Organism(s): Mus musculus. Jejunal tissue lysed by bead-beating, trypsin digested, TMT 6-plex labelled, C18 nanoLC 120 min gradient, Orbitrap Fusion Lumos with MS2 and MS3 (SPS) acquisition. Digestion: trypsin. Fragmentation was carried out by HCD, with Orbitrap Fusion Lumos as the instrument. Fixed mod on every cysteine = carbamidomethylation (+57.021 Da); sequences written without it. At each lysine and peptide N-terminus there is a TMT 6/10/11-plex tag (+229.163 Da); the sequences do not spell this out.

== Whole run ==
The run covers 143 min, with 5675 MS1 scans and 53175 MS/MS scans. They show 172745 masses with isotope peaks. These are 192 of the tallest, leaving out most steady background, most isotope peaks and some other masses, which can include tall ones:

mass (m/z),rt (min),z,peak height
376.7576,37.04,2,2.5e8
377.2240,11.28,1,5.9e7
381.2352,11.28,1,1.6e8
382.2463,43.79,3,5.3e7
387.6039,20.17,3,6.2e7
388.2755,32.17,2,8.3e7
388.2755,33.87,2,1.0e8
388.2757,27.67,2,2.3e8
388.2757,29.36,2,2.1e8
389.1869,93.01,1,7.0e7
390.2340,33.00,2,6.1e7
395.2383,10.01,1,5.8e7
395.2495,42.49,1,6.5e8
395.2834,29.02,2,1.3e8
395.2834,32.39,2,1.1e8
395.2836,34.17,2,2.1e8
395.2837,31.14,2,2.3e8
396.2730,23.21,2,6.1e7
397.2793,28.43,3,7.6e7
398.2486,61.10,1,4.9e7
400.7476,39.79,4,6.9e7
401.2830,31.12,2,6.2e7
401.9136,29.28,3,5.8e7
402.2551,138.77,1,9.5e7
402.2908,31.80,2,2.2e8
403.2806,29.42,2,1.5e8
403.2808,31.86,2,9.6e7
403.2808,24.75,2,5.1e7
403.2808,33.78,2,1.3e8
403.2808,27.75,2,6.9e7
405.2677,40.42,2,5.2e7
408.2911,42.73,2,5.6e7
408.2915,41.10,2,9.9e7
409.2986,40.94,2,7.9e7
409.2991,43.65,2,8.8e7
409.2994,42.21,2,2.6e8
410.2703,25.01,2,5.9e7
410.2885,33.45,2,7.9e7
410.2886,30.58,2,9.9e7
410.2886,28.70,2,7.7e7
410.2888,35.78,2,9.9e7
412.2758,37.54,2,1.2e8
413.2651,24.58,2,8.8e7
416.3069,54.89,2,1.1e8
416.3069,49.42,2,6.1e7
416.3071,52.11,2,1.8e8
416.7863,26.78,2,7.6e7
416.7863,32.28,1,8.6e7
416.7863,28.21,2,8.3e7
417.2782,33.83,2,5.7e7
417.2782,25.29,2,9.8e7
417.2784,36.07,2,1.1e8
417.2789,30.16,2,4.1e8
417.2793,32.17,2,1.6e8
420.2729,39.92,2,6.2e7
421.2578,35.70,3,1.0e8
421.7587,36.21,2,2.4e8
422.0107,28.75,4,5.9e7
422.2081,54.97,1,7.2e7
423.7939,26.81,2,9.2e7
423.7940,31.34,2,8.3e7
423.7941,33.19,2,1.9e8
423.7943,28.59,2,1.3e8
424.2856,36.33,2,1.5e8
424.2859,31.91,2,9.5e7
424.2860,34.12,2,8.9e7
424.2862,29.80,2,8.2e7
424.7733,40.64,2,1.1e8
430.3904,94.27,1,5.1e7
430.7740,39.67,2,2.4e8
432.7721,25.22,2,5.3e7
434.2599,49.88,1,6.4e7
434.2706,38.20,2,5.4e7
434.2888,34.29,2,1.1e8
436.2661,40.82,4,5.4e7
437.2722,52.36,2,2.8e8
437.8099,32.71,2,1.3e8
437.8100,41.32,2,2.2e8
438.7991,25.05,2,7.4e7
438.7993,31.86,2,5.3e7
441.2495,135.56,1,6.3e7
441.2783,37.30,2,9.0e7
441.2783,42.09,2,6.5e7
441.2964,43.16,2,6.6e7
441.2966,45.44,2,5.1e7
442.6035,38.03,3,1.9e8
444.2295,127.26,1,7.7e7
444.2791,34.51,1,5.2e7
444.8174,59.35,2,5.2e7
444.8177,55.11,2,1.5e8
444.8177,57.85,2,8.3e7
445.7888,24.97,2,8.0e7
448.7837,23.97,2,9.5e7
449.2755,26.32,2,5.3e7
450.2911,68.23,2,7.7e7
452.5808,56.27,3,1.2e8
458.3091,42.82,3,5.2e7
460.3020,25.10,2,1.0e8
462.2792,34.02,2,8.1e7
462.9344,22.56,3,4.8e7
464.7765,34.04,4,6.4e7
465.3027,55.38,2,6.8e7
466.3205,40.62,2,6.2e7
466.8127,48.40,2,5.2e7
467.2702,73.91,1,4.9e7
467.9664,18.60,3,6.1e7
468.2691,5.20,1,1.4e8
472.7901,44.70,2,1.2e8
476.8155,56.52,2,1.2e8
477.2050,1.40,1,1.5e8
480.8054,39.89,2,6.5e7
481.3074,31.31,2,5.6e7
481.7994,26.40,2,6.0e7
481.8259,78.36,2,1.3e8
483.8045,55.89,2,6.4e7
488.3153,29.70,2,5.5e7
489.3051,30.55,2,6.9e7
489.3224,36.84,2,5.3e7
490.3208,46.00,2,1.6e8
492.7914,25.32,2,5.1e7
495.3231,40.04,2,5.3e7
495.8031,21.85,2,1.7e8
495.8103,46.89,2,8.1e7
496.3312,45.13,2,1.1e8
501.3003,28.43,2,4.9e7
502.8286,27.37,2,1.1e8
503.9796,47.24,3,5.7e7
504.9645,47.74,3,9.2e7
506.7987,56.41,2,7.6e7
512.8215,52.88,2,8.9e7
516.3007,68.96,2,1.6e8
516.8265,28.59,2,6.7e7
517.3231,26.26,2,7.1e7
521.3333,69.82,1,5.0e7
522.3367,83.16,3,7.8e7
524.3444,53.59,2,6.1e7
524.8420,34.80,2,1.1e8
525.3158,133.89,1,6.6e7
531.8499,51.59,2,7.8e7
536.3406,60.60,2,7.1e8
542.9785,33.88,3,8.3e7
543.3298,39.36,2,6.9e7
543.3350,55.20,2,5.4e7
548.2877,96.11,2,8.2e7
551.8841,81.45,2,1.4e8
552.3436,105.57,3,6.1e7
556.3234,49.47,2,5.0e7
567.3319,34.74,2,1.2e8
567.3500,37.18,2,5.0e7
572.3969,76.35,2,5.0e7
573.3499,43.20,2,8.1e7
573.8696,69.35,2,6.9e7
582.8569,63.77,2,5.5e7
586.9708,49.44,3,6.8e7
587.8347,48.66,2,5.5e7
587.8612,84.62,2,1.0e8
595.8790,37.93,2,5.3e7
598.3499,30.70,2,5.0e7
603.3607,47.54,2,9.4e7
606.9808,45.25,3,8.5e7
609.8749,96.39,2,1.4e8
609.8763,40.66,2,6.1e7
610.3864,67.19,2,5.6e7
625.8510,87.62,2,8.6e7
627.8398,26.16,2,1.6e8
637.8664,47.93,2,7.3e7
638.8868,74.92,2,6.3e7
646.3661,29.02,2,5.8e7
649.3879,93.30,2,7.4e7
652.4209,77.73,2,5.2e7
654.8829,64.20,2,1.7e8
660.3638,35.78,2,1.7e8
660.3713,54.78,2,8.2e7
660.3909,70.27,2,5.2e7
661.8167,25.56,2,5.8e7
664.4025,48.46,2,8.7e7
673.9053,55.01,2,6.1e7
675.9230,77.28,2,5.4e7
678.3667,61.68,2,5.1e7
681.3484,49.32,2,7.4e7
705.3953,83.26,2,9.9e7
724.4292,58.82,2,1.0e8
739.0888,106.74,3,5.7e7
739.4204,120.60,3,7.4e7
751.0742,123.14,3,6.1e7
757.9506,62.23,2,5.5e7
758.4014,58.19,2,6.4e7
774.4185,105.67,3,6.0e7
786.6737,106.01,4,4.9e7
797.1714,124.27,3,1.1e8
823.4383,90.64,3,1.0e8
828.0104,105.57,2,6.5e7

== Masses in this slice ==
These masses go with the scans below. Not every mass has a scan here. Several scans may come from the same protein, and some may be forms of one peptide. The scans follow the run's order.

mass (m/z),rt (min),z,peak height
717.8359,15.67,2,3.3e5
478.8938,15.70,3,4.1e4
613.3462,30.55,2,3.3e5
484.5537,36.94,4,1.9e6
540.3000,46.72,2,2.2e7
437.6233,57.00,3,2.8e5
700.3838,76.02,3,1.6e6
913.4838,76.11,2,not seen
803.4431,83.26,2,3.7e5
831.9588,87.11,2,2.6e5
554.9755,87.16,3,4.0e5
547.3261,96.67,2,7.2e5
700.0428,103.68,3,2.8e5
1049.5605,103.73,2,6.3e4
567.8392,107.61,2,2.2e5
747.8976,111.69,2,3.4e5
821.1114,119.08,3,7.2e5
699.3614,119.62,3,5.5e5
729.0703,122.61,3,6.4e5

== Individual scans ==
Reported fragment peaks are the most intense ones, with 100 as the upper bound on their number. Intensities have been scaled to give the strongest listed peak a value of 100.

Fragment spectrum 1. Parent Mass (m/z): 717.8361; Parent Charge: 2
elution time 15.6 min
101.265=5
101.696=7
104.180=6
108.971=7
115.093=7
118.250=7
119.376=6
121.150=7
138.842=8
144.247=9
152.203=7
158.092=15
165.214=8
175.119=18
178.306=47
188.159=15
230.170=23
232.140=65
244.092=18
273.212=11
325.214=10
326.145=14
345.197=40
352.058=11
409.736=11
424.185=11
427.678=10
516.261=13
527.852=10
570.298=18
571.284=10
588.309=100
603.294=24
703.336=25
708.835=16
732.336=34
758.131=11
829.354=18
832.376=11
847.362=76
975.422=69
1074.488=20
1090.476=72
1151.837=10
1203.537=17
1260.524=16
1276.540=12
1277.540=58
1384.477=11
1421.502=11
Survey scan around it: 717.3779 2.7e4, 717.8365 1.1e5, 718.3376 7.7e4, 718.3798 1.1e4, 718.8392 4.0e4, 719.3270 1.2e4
Assignment: DGNSEDQVEGR, probability 0.99
Protein: Protein phosphatase 1 regulatory subunit 1B (Ppp1r1b, Q60829)
Fragment assignments:
* 175.12 = y1
* 232.14 = y2
* 588.31 = y5
* 703.34 = y6
* 832.38 = y7
* 1090.48 = y10
* 345.20 = b1
* 516.26 = b3
* 603.29 = b4
* 732.34 = b5
* 847.36 = b6
* 975.42 = b7
* 1074.49 = b8
* 1203.54 = b9
* 158.09 = y1-17
* 570.30 = y5-18
* 571.28 = y5-17
* 829.35 = b6-18
* 708.84 = parent-18^2+
* 244.09 = internal-DQ
* 230.17 = tag ion

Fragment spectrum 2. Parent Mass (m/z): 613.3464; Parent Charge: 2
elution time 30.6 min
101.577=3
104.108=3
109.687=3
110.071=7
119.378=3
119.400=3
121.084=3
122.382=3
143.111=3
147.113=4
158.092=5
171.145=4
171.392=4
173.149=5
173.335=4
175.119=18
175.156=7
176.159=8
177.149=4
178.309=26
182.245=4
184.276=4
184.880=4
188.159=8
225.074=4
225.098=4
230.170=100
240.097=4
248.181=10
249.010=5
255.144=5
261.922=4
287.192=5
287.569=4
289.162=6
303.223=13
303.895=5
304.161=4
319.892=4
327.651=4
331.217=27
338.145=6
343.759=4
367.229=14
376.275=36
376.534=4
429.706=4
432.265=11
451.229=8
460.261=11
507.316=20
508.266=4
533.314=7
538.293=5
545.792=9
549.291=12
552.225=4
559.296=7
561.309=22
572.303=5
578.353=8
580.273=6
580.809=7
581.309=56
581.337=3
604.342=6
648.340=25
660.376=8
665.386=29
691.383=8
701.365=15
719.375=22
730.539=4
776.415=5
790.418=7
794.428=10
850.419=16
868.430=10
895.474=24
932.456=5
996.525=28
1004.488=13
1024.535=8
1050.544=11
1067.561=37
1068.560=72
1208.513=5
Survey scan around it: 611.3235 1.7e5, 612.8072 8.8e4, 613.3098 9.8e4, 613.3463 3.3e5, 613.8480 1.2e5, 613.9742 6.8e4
Assignment: TTESAMK, probability 0.99
Protein: Large ribosomal subunit protein uL23 (Rpl23a, P62751)
Fragment assignments:
* 376.28 = y1
* 507.32 = y2
* 578.35 = y3
* 665.39 = y4
* 794.43 = y5
* 895.47 = y6
* 331.22 = b1
* 432.27 = b2
* 561.31 = b3
* 648.34 = b4
* 719.38 = b5
* 850.42 = b6
* 776.42 = y5-18
* 701.37 = b5-18
* 303.22 = a1
* 533.31 = a3
* 691.38 = a5
* 604.34 = parent-18^2+
* 230.17 = tag ion

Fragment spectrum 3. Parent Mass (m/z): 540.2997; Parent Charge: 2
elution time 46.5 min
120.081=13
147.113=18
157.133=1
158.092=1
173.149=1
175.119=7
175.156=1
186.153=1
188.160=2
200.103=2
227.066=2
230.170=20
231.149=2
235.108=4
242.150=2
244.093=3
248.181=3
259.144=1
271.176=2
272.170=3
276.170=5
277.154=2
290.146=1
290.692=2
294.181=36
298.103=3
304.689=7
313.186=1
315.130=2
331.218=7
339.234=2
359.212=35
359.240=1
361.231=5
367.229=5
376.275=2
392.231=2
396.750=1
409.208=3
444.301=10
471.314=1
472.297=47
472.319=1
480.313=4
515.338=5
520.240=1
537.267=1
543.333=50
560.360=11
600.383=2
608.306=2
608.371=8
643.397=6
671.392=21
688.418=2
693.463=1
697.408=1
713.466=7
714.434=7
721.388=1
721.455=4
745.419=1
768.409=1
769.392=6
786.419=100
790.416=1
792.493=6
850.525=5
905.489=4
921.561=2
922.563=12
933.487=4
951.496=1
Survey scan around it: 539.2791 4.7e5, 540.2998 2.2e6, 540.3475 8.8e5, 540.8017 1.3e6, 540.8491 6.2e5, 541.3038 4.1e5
Assignment: ELASSSTR, probability 0.85
Protein: Collagen alpha-1(XVII) chain (Col17a1, Q07563)
Fragment assignments:
* 175.12 = y1
* 276.17 = y2
* 537.27 = y5
* 608.31 = y6
* 721.39 = y7
* 359.21 = b1
* 472.30 = b2
* 543.33 = b3
* 905.49 = b7
* 158.09 = y1-17
* 259.14 = y2-17
* 520.24 = y5-17
* 786.42 = b6-18
* 331.22 = a1
* 444.30 = a2
* 515.34 = a3
* 230.17 = tag ion

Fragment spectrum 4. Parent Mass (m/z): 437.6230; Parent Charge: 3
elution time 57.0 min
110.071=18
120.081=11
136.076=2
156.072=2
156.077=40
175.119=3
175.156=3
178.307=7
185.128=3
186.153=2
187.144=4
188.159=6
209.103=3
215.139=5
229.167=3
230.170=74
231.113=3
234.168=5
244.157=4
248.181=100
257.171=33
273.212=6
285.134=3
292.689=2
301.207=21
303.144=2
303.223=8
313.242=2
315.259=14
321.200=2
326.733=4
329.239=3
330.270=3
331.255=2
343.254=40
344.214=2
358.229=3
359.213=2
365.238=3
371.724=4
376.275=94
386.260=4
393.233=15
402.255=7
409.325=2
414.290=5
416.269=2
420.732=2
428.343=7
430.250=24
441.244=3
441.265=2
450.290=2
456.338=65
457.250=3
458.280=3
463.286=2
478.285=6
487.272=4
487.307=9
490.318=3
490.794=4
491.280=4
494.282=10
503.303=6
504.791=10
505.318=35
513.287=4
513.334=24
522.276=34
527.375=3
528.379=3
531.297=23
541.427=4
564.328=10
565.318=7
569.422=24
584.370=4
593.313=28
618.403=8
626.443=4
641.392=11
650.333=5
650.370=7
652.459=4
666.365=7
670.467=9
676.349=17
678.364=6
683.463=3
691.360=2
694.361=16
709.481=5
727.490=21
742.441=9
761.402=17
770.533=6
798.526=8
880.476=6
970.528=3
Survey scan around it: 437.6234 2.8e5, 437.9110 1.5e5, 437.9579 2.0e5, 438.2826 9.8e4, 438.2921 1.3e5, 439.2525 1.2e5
Assignment: ILITGAHK, probability 0.99
Protein: Glucosamine-6-phosphate deaminase 1 (Gnpda1, O88958) (or a close relative)
Fragment assignments:
* 376.28 = y1
* 513.33 = y2
* 257.17 = y2^2+
* 584.37 = y3
* 292.69 = y3^2+
* 641.39 = y4
* 321.20 = y4^2+
* 742.44 = y5
* 371.72 = y5^2+
* 343.25 = b1
* 456.34 = b2
* 569.42 = b3
* 670.47 = b4
* 727.49 = b5
* 798.53 = b6
* 652.46 = b4-18
* 709.48 = b5-18
* 315.26 = a1
* 428.34 = a2
* 541.43 = a3
* 770.53 = a6
* 110.07 = immonium H
* 230.17 = tag ion

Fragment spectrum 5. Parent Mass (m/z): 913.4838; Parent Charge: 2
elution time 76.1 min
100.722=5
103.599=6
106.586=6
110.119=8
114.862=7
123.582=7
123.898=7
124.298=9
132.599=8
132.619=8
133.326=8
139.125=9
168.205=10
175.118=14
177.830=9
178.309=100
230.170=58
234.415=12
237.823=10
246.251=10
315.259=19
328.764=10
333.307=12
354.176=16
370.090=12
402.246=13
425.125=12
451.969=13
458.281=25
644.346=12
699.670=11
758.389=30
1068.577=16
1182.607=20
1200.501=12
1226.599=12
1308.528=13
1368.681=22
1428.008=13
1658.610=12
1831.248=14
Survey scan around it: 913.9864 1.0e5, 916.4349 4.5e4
Assignment: LDGENPQQALEINR, probability 0.90
Protein: Myosin XVB (Myo15b, I7HPW8)
Fragment assignments:
* 175.12 = y1
* 402.25 = y3
* 1068.58 = y9
* 1368.68 = y12
* 458.28 = b2
* 644.35 = b4
* 758.39 = b5
* 1182.61 = b9
* 315.26 = a1
* 354.18 = internal-PQQ
* 230.17 = tag ion

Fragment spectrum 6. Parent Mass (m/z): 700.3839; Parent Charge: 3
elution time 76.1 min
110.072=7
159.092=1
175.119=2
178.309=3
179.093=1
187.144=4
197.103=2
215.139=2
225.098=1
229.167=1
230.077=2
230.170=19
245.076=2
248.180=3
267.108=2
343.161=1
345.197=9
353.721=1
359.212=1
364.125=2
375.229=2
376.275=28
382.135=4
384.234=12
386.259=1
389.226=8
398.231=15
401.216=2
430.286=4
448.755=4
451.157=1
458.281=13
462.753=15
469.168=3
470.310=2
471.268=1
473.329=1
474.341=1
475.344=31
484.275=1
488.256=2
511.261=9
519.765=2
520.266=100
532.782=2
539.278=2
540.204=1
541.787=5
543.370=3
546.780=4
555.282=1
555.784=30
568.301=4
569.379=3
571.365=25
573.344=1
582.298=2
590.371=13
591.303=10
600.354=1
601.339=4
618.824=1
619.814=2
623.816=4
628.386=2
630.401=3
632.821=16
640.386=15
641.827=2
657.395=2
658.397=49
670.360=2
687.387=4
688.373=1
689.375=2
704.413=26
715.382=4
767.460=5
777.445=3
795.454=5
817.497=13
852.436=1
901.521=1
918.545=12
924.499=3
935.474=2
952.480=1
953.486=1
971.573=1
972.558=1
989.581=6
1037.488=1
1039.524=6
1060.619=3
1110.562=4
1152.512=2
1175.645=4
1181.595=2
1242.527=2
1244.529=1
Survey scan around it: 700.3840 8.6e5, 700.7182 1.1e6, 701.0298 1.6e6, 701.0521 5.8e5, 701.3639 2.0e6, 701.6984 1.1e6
Assignment: DLLSHEDAATLNDVK, probability 0.99
Protein: Calcium uniporter protein, mitochondrial (Mcu, Q3UMR5)
Fragment assignments:
* 376.28 = y1
* 475.34 = y2
* 590.37 = y3
* 704.41 = y4
* 817.50 = y5
* 918.55 = y6
* 989.58 = y7
* 1060.62 = y8
* 1175.65 = y9
* 345.20 = b1
* 458.28 = b2
* 571.37 = b3
* 658.40 = b4
* 795.45 = b5
* 398.23 = b5^2+
* 924.50 = b6
* 462.75 = b6^2+
* 1039.52 = b7
* 520.27 = b7^2+
* 1110.56 = b8
* 555.78 = b8^2+
* 1181.60 = b9
* 591.30 = b9^2+
* 641.83 = b10^2+
* 573.34 = y3-17
* 687.39 = y4-17
* 901.52 = y6-17
* 971.57 = y7-18
* 972.56 = y7-17
* 640.39 = b4-18
* 777.45 = b5-18
* 389.23 = b5-18^2+
* 511.26 = b7-18^2+
* 546.78 = b8-18^2+
* 582.30 = b9-18^2+
* 632.82 = b10-18^2+
* 430.29 = a2
* 543.37 = a3
* 630.40 = a4
* 767.46 = a5
* 187.14 = internal-TL-28
* 197.10 = internal-SH-28
* 215.14 = internal-TL
* 225.10 = internal-SH
* 230.08 = internal-ND
* 245.08 = internal-ED
* 267.11 = internal-HE
* 343.16 = internal-LND
* 364.13 = internal-HED-18
* 382.14 = internal-HED
* 469.17 = internal-SHED
* 110.07 = immonium H
* 230.17 = tag ion

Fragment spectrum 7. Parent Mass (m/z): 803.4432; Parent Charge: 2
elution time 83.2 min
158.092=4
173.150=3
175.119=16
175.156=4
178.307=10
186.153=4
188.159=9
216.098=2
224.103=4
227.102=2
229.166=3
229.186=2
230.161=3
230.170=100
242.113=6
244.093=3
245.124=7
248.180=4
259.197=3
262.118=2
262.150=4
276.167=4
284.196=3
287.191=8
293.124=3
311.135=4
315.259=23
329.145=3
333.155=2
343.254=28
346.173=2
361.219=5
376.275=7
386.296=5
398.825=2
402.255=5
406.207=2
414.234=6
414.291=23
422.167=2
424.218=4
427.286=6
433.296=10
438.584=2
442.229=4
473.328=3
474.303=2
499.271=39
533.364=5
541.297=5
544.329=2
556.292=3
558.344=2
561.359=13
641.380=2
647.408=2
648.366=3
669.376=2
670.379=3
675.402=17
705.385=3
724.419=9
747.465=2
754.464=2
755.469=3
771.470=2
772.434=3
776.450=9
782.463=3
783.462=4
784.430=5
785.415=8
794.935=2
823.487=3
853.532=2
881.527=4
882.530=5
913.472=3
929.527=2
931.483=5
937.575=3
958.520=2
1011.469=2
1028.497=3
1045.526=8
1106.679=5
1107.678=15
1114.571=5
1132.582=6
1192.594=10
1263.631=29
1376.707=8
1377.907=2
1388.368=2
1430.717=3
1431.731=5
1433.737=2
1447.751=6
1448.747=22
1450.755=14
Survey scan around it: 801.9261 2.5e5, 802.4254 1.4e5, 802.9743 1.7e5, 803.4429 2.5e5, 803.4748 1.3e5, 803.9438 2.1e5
Assignment: IAFNEPGSSLVSR, probability 0.99
Protein: Glucosamine-6-phosphate deaminase 1 (Gnpda1, O88958) (or a close relative)
Fragment assignments:
* 175.12 = y1
* 262.15 = y2
* 361.22 = y3
* 474.30 = y4
* 648.37 = y6
* 705.39 = y7
* 931.48 = y9
* 1045.53 = y10
* 1192.59 = y11
* 1263.63 = y12
* 343.25 = b1
* 414.29 = b2
* 561.36 = b3
* 675.40 = b4
* 958.52 = b7
* 1132.58 = b9
* 158.09 = y1-17
* 245.12 = y2-17
* 784.43 = y8-18
* 785.42 = y8-17
* 913.47 = y9-18
* 1028.50 = y10-17
* 1114.57 = b9-18
* 315.26 = a1
* 386.30 = a2
* 533.36 = a3
* 647.41 = a4
* 794.94 = parent-17^2+
* 224.10 = internal-PGS-18
* 242.11 = internal-PGS
* 329.15 = internal-PGSS
* 333.16 = internal-AFN
* 442.23 = internal-PGSSL
* 541.30 = internal-PGSSLV
* 230.17 = tag ion

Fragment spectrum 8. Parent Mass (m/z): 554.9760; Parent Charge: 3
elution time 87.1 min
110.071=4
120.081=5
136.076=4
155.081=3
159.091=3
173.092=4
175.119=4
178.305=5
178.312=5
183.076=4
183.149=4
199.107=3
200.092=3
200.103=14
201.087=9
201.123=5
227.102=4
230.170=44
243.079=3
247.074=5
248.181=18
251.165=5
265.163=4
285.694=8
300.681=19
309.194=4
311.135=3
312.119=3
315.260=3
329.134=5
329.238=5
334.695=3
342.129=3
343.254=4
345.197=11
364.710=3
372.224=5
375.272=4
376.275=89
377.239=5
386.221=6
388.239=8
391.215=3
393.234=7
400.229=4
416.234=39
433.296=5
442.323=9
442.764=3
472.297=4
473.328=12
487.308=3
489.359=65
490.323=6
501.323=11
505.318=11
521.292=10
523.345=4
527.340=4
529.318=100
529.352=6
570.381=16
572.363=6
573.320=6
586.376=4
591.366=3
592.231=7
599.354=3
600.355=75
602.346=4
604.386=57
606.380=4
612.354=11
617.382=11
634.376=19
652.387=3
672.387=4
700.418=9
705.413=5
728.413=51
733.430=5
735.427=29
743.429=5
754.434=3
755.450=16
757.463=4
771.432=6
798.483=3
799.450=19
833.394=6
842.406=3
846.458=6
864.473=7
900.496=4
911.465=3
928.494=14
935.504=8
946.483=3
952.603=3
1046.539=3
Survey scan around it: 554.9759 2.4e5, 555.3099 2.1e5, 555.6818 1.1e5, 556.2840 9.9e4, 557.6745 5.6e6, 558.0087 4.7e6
Assignment: DAIAQAEMDLK, probability 0.99
Protein: Calcium uniporter protein, mitochondrial (Mcu, Q3UMR5)
Fragment assignments:
* 376.28 = y1
* 489.36 = y2
* 604.39 = y3
* 735.43 = y4
* 864.47 = y5
* 935.50 = y6
* 345.20 = b1
* 416.23 = b2
* 529.32 = b3
* 600.36 = b4
* 728.41 = b5
* 799.45 = b6
* 928.49 = b7
* 586.38 = y3-18
* 846.46 = y5-18
* 1046.54 = y7-17
* 911.47 = b7-17
* 388.24 = a2
* 501.32 = a3
* 572.36 = a4
* 700.42 = a5
* 900.50 = a7
* 173.09 = internal-AE-28
* 183.08 = internal-AE-18
* 200.10 = internal-AQ
* 201.09 = internal-AE
* 247.07 = internal-MD
* 230.17 = tag ion

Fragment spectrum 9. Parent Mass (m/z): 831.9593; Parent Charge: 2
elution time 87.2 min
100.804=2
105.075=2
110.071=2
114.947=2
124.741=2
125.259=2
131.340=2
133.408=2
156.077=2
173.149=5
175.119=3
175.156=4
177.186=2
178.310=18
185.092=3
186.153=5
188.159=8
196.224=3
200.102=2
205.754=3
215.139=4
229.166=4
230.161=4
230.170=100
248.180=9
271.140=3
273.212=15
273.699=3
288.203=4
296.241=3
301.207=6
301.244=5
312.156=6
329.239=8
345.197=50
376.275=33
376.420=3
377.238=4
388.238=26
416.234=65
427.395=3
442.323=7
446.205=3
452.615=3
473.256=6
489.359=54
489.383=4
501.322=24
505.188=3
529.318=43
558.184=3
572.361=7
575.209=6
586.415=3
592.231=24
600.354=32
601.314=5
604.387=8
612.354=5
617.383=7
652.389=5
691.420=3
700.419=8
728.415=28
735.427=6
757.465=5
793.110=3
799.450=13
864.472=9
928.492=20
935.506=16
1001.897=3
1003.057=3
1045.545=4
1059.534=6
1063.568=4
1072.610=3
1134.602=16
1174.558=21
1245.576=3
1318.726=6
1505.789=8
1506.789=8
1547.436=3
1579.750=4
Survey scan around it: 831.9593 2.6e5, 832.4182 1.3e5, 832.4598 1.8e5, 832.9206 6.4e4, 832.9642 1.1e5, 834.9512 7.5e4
Same neutral mass as scan 8, in a different charge state and at about the same time. Shared peaks include that scan's b6, b7, y1, y2, y3, y4, y5 and y6.
Assignment: DAIAQAEMDLK, probability 0.99
Protein: Calcium uniporter protein, mitochondrial (Mcu, Q3UMR5)
Fragment assignments:
* 376.28 = y1
* 489.36 = y2
* 604.39 = y3
* 735.43 = y4
* 864.47 = y5
* 935.51 = y6
* 1063.57 = y7
* 1134.60 = y8
* 1318.73 = y10
* 345.20 = b1
* 416.23 = b2
* 529.32 = b3
* 600.35 = b4
* 728.42 = b5
* 799.45 = b6
* 928.49 = b7
* 1059.53 = b8
* 1174.56 = b9
* 1045.55 = y7-18
* 388.24 = a2
* 501.32 = a3
* 572.36 = a4
* 700.42 = a5
* 200.10 = internal-AQ
* 271.14 = internal-AQA
* 230.17 = tag ion

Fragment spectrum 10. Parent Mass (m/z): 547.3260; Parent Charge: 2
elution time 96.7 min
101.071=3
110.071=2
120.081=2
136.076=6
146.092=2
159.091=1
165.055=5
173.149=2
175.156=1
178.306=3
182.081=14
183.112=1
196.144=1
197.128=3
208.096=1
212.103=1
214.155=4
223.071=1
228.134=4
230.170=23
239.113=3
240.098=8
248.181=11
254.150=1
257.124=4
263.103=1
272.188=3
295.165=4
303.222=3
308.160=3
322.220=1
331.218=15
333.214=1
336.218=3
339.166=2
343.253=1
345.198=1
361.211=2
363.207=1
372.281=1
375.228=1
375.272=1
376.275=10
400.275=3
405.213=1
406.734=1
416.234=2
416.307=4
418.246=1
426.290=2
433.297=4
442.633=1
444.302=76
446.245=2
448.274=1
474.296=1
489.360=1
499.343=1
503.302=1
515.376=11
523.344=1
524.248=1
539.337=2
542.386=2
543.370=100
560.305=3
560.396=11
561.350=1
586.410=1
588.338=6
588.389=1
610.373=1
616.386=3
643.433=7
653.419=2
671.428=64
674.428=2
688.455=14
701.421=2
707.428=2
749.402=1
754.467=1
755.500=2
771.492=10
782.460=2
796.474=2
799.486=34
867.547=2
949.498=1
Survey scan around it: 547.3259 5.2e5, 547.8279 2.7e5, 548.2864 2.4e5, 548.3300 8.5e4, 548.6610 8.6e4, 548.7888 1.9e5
Assignment: TLVQQLY, probability 0.99
Protein: Calcium uniporter protein, mitochondrial (Mcu, Q3UMR5)
Fragment assignments:
* 182.08 = y1
* 295.17 = y2
* 331.22 = b1
* 444.30 = b2
* 543.37 = b3
* 671.43 = b4
* 799.49 = b5
* 405.21 = y3-18
* 426.29 = b2-18
* 653.42 = b4-18
* 782.46 = b5-17
* 303.22 = a1
* 416.31 = a2
* 515.38 = a3
* 643.43 = a4
* 771.49 = a5
* 228.13 = internal-VQ
* 257.12 = internal-QQ
* 101.07 = immonium Q
* 136.08 = immonium Y
* 230.17 = tag ion

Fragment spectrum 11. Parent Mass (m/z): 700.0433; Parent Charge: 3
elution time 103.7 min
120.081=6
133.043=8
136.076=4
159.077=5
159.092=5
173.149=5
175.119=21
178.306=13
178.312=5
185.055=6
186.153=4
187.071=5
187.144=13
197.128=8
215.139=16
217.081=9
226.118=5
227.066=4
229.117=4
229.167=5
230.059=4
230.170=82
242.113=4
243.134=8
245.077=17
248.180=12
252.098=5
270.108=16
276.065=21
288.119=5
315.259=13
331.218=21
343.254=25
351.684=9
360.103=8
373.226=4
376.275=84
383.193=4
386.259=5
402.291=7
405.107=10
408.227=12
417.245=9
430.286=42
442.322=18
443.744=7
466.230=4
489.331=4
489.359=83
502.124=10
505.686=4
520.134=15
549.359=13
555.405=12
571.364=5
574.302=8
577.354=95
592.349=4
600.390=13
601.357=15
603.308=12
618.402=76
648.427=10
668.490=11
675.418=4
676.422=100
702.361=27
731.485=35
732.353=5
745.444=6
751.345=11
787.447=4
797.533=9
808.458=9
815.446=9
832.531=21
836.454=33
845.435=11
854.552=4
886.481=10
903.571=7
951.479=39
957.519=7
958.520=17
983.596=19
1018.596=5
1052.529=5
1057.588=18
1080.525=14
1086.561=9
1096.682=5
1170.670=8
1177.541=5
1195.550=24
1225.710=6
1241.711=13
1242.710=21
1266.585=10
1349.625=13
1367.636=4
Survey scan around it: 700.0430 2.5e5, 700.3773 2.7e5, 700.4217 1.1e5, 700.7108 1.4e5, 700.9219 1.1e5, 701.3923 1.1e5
Assignment: TVFVCDEDATLELK, probability 0.99
Protein: Glucosamine-6-phosphate deaminase 1 (Gnpda1, O88958)
Fragment assignments:
* 376.28 = y1
* 489.36 = y2
* 618.40 = y3
* 731.49 = y4
* 832.53 = y5
* 903.57 = y6
* 1018.60 = y7
* 331.22 = b1
* 430.29 = b2
* 577.35 = b3
* 676.42 = b4
* 836.45 = b5
* 951.48 = b6
* 1080.53 = b7
* 1195.55 = b8
* 1266.59 = b9
* 1367.64 = b10
* 600.39 = y3-18
* 1177.54 = b8-18
* 1349.63 = b10-18
* 402.29 = a2
* 549.36 = a3
* 648.43 = a4
* 808.46 = a5
* 1052.53 = a7
* 159.08 = internal-DA-28
* 187.07 = internal-DA
* 187.14 = internal-TL-28
* 197.13 = internal-TL-18
* 215.14 = internal-TL
* 217.08 = internal-DE-28
* 227.07 = internal-DE-18
* 243.13 = internal-LE
* 245.08 = internal-DE
* 270.11 = internal-DAT-18
* 276.07 = internal-CD
* 288.12 = internal-DAT
* 360.10 = internal-DED
* 405.11 = internal-CDE
* 520.13 = internal-CDED
* 120.08 = immonium F
* 133.04 = immonium C(cam)
* 230.17 = tag ion
Further peaks fit a co-eluting peptide: LVILEGELER (2+, m/z 700.42): y1 175.12, y3 417.25, b2 442.32, b3 555.41, y5 603.31, b4 668.49, y6 732.35, b5 797.53, y7 845.44, b6 854.55, y8 958.52, b7 983.60, y9 1057.59, b8 1096.68

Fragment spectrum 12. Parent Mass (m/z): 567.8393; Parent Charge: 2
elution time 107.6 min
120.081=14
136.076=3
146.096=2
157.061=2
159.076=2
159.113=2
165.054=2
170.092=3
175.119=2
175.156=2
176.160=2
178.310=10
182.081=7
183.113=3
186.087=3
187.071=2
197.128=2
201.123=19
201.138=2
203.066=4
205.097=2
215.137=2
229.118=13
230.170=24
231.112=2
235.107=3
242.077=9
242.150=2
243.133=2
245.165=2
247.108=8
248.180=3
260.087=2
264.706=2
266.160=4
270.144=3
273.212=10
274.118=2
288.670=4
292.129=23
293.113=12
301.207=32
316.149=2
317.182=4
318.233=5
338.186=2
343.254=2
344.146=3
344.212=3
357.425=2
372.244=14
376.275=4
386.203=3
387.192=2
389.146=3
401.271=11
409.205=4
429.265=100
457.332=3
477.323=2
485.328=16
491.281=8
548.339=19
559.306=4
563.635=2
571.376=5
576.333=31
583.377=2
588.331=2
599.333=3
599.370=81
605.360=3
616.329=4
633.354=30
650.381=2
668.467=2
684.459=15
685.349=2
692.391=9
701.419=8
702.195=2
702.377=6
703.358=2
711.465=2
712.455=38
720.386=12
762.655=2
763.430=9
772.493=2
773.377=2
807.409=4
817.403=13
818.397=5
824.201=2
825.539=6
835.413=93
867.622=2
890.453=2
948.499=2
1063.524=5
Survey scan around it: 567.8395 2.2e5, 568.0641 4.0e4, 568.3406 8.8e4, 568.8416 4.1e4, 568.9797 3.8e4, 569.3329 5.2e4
Assignment: AAINLIQY, probability 0.99
Protein: Myosin XVB (Myo15b, I7HPW8)
Fragment assignments:
* 182.08 = y1
* 763.43 = y6
* 301.21 = b1
* 372.24 = b2
* 485.33 = b3
* 599.37 = b4
* 712.46 = b5
* 825.54 = b6
* 292.13 = y2-18
* 293.11 = y2-17
* 273.21 = a1
* 457.33 = a3
* 571.38 = a4
* 684.46 = a5
* 136.08 = immonium Y
* 230.17 = tag ion

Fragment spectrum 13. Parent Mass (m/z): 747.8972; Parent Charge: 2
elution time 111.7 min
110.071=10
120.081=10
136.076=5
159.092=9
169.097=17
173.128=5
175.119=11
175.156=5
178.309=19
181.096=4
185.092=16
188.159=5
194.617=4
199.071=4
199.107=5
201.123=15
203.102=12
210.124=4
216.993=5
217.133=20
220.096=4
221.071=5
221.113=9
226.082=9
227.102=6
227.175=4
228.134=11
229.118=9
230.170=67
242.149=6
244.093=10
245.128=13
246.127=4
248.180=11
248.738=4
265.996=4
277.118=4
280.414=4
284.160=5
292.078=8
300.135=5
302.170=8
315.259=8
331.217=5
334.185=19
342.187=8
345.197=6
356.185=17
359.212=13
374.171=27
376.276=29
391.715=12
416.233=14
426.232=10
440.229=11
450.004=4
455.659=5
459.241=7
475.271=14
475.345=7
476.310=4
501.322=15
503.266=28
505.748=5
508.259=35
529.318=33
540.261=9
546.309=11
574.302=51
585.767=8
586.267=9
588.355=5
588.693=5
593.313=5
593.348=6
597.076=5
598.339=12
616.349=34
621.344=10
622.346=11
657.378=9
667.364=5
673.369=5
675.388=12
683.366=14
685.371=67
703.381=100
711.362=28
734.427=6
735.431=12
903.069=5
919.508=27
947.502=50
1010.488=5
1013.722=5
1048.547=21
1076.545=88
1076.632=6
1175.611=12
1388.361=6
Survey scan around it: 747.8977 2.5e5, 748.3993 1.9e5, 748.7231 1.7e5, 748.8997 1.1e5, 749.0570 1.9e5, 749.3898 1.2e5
Assignment: EGISSPFEVVTT, probability 0.99
Protein: Neutral ceramidase (Asah2, Q9JHE3)
Fragment assignments:
* 221.11 = y2
* 359.21 = b1
* 416.23 = b2
* 529.32 = b3
* 616.35 = b4
* 703.38 = b5
* 947.50 = b7
* 1076.55 = b8
* 1175.61 = b9
* 203.10 = y2-18
* 302.17 = y3-18
* 598.34 = b4-18
* 685.37 = b5-18
* 331.22 = a1
* 501.32 = a3
* 588.36 = a4
* 675.39 = a5
* 919.51 = a7
* 1048.55 = a8
* 374.17 = internal-PFE
* 120.08 = immonium F
* 230.17 = tag ion

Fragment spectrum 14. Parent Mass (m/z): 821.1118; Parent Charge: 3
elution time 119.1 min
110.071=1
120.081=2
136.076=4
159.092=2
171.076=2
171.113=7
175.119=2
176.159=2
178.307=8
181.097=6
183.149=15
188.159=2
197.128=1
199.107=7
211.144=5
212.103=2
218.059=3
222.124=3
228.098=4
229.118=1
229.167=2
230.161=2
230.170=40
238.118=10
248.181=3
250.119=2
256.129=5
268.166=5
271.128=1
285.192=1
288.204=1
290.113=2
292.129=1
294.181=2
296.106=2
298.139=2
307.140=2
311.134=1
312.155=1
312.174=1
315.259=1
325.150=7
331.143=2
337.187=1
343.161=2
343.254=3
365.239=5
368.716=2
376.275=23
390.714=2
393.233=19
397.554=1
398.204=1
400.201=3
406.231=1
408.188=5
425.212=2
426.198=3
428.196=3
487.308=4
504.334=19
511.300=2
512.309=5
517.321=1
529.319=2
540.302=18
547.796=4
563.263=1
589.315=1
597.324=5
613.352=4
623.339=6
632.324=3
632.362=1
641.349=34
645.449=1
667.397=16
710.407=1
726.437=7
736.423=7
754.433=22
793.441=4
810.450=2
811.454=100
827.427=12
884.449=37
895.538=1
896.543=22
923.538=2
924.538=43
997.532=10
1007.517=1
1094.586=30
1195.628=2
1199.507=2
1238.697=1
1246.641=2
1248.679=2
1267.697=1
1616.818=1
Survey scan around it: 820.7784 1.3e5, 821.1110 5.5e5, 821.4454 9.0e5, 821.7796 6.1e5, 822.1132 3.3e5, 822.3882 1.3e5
Assignment: YFTLGLPTGSTPLGCYQK, probability 0.99
Protein: Glucosamine-6-phosphate deaminase 1 (Gnpda1, O88958)
Fragment assignments:
* 376.28 = y1
* 504.33 = y2
* 667.40 = y3
* 827.43 = y4
* 884.45 = y5
* 997.53 = y6
* 1094.59 = y7
* 547.80 = y7^2+
* 1195.63 = y8
* 393.23 = b1
* 540.30 = b2
* 641.35 = b3
* 754.43 = b4
* 811.45 = b5
* 924.54 = b6
* 487.31 = y2-17
* 589.32 = y8-18^2+
* 623.34 = b3-18
* 736.42 = b4-18
* 793.44 = b5-18
* 1248.68 = b10-18
* 365.24 = a1
* 512.31 = a2
* 613.35 = a3
* 726.44 = a4
* 896.54 = a6
* 171.11 = internal-LG
* 181.10 = internal-PT-18
* 183.15 = internal-LP-28
* 199.11 = internal-PT
* 211.14 = internal-LP
* 218.06 = internal-GC
* 238.12 = internal-PTG-18
* 256.13 = internal-PTG
* 268.17 = internal-GLP
* 292.13 = internal-YQ
* 331.14 = internal-LGC
* 343.16 = internal-PTGS
* 428.20 = internal-PLGC
* 120.08 = immonium F
* 136.08 = immonium Y
* 230.17 = tag ion

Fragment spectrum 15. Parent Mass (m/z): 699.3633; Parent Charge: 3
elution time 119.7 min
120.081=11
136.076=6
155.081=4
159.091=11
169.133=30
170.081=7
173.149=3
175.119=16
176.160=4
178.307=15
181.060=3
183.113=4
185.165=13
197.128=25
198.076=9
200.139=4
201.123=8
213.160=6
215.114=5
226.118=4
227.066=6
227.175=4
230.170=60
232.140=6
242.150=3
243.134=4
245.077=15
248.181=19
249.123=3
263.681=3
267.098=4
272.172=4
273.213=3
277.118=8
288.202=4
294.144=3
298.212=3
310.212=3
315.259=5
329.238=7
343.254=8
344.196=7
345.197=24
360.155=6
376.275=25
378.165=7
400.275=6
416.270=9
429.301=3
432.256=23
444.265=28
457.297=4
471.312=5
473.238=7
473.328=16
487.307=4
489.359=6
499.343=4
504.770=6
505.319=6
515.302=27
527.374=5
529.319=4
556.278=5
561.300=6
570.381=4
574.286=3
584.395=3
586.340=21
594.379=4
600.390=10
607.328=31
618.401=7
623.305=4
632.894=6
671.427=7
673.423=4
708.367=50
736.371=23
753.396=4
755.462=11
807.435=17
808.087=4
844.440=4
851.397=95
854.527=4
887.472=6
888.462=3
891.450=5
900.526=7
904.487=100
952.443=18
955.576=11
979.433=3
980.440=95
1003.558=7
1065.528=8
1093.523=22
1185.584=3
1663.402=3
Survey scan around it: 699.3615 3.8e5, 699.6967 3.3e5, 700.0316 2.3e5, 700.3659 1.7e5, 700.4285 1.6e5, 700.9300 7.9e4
Assignment: DVYEDELVPVFETVGR, probability 0.99
Protein: RNA-binding protein 47 (Rbm47, Q91WT8)
Fragment assignments:
* 175.12 = y1
* 232.14 = y2
* 432.26 = y4
* 561.30 = y5
* 708.37 = y6
* 807.44 = y7
* 904.49 = y8
* 1003.56 = y9
* 345.20 = b1
* 444.27 = b2
* 607.33 = b3
* 736.37 = b4
* 851.40 = b5
* 980.44 = b6
* 1093.52 = b7
* 215.11 = y2-17
* 416.27 = a2
* 952.44 = a6
* 1065.53 = a7
* 169.13 = internal-VP-28
* 183.11 = internal-TV-18
* 185.17 = internal-LV-28
* 197.13 = internal-VP
* 201.12 = internal-TV
* 213.16 = internal-LV
* 227.07 = internal-ED-18
* 243.13 = internal-EL
* 245.08 = internal-ED
* 249.12 = internal-FE-28
* 277.12 = internal-FE
* 310.21 = internal-LVP
* 344.20 = internal-PVF
* 360.16 = internal-FET-18
* 378.17 = internal-FET
* 473.24 = internal-PVFE
* 574.29 = internal-PVFET
* 120.08 = immonium F
* 136.08 = immonium Y
* 230.17 = tag ion

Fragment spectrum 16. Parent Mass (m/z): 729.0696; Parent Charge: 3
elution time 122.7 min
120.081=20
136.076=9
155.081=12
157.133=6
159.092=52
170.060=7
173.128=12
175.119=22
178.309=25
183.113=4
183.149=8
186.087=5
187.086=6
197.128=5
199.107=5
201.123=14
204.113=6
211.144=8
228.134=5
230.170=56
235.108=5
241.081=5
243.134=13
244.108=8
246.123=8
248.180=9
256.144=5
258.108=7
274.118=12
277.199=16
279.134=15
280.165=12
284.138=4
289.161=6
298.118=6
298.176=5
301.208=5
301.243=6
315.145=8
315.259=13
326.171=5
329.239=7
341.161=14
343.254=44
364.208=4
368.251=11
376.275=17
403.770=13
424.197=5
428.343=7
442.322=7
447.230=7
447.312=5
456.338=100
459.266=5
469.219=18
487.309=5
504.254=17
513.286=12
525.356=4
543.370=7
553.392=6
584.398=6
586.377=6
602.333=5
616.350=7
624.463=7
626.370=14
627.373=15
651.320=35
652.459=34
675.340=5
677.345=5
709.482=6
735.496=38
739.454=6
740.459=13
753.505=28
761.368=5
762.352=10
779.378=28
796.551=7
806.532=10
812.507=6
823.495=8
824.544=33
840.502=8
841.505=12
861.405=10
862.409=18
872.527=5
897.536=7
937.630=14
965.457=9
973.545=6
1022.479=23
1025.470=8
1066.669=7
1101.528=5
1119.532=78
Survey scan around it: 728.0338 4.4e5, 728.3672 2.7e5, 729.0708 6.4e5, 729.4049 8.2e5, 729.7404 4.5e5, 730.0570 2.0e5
Assignment: LLPVTALEPGWQFGSAGGR, probability 0.99
Protein: Myosin XVB (Myo15b, I7HPW8)
Fragment assignments:
* 175.12 = y1
* 289.16 = y3
* 447.23 = y5
* 504.25 = y6
* 651.32 = y7
* 779.38 = y8
* 965.46 = y9
* 1022.48 = y10
* 1119.53 = y11
* 343.25 = b1
* 456.34 = b2
* 553.39 = b3
* 652.46 = b4
* 753.51 = b5
* 824.54 = b6
* 937.63 = b7
* 1066.67 = b8
* 761.37 = y8-18
* 762.35 = y8-17
* 1101.53 = y11-18
* 735.50 = b5-18
* 806.53 = b6-18
* 315.26 = a1
* 428.34 = a2
* 624.46 = a4
* 796.55 = a6
* 155.08 = internal-PG
* 173.13 = internal-VT-28
* 183.11 = internal-VT-18
* 183.15 = internal-LP-28
* 186.09 = internal-AGG
* 197.13 = internal-PV
* 201.12 = internal-VT
* 211.14 = internal-LP
* 243.13 = internal-LE
* 244.11 = internal-GW
* 280.17 = internal-PVT-18
* 298.18 = internal-PVT
* 315.15 = internal-WQ
* 341.16 = internal-PGW
* 469.22 = internal-PGWQ
* 120.08 = immonium F
* 159.09 = immonium W
* 230.17 = tag ion
Further peaks fit a co-eluting peptide: GPELLTM[Oxidation]WFGESEANVR (3+, m/z 727.70): y4 459.27, b3 513.29, b4 626.37, y6 675.34, b5 739.45, b6 840.50, y8 861.41

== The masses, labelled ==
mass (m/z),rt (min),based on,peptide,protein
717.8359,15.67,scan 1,DGNSEDQVEGR,Ppp1r1b
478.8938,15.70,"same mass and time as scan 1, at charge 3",DGNSEDQVEGR,Ppp1r1b
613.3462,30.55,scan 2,TTESAMK,Rpl23a
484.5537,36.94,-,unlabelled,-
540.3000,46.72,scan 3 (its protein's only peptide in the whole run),ELASSSTR,Col17a1 (rests on one peptide)
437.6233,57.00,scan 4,ILITGAHK,Gnpda1 (or a close relative)
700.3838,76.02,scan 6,DLLSHEDAATLNDVK,Mcu
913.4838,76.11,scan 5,LDGENPQQALEINR,Myo15b
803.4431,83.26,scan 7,IAFNEPGSSLVSR,Gnpda1 (or a close relative)
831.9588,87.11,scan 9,DAIAQAEMDLK,Mcu
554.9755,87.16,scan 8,DAIAQAEMDLK,Mcu
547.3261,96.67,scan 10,TLVQQLY,Mcu
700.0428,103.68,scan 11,TVFVCDEDATLELK,Gnpda1
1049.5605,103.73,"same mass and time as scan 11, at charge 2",TVFVCDEDATLELK,Gnpda1
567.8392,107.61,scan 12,AAINLIQY,Myo15b
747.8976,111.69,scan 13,EGISSPFEVVTT,Asah2
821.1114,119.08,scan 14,YFTLGLPTGSTPLGCYQK,Gnpda1
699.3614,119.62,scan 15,DVYEDELVPVFETVGR,Rbm47
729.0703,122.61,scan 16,LLPVTALEPGWQFGSAGGR,Myo15b

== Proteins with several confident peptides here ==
- Scans 4, 7, 11 and 14: 4 peptides of Glucosamine-6-phosphate deaminase 1 (Gnpda1, O88958). These scans cover residues 34-51, 144-156, 201-208 and 235-248 of its 289 residues. 2 of the peptides could also come from a close relative.
- Scans 5, 12 and 16: 3 peptides of Myosin XVB (Myo15b, I7HPW8). These scans cover residues 1504-1517, 2458-2476 and 2574-2581 of its 3033 residues.
- Scans 6, 8, 9 and 10: 3 peptides of Calcium uniporter protein, mitochondrial (Mcu, Q3UMR5). These scans cover residues 165-186 and 321-331 of its 350 residues.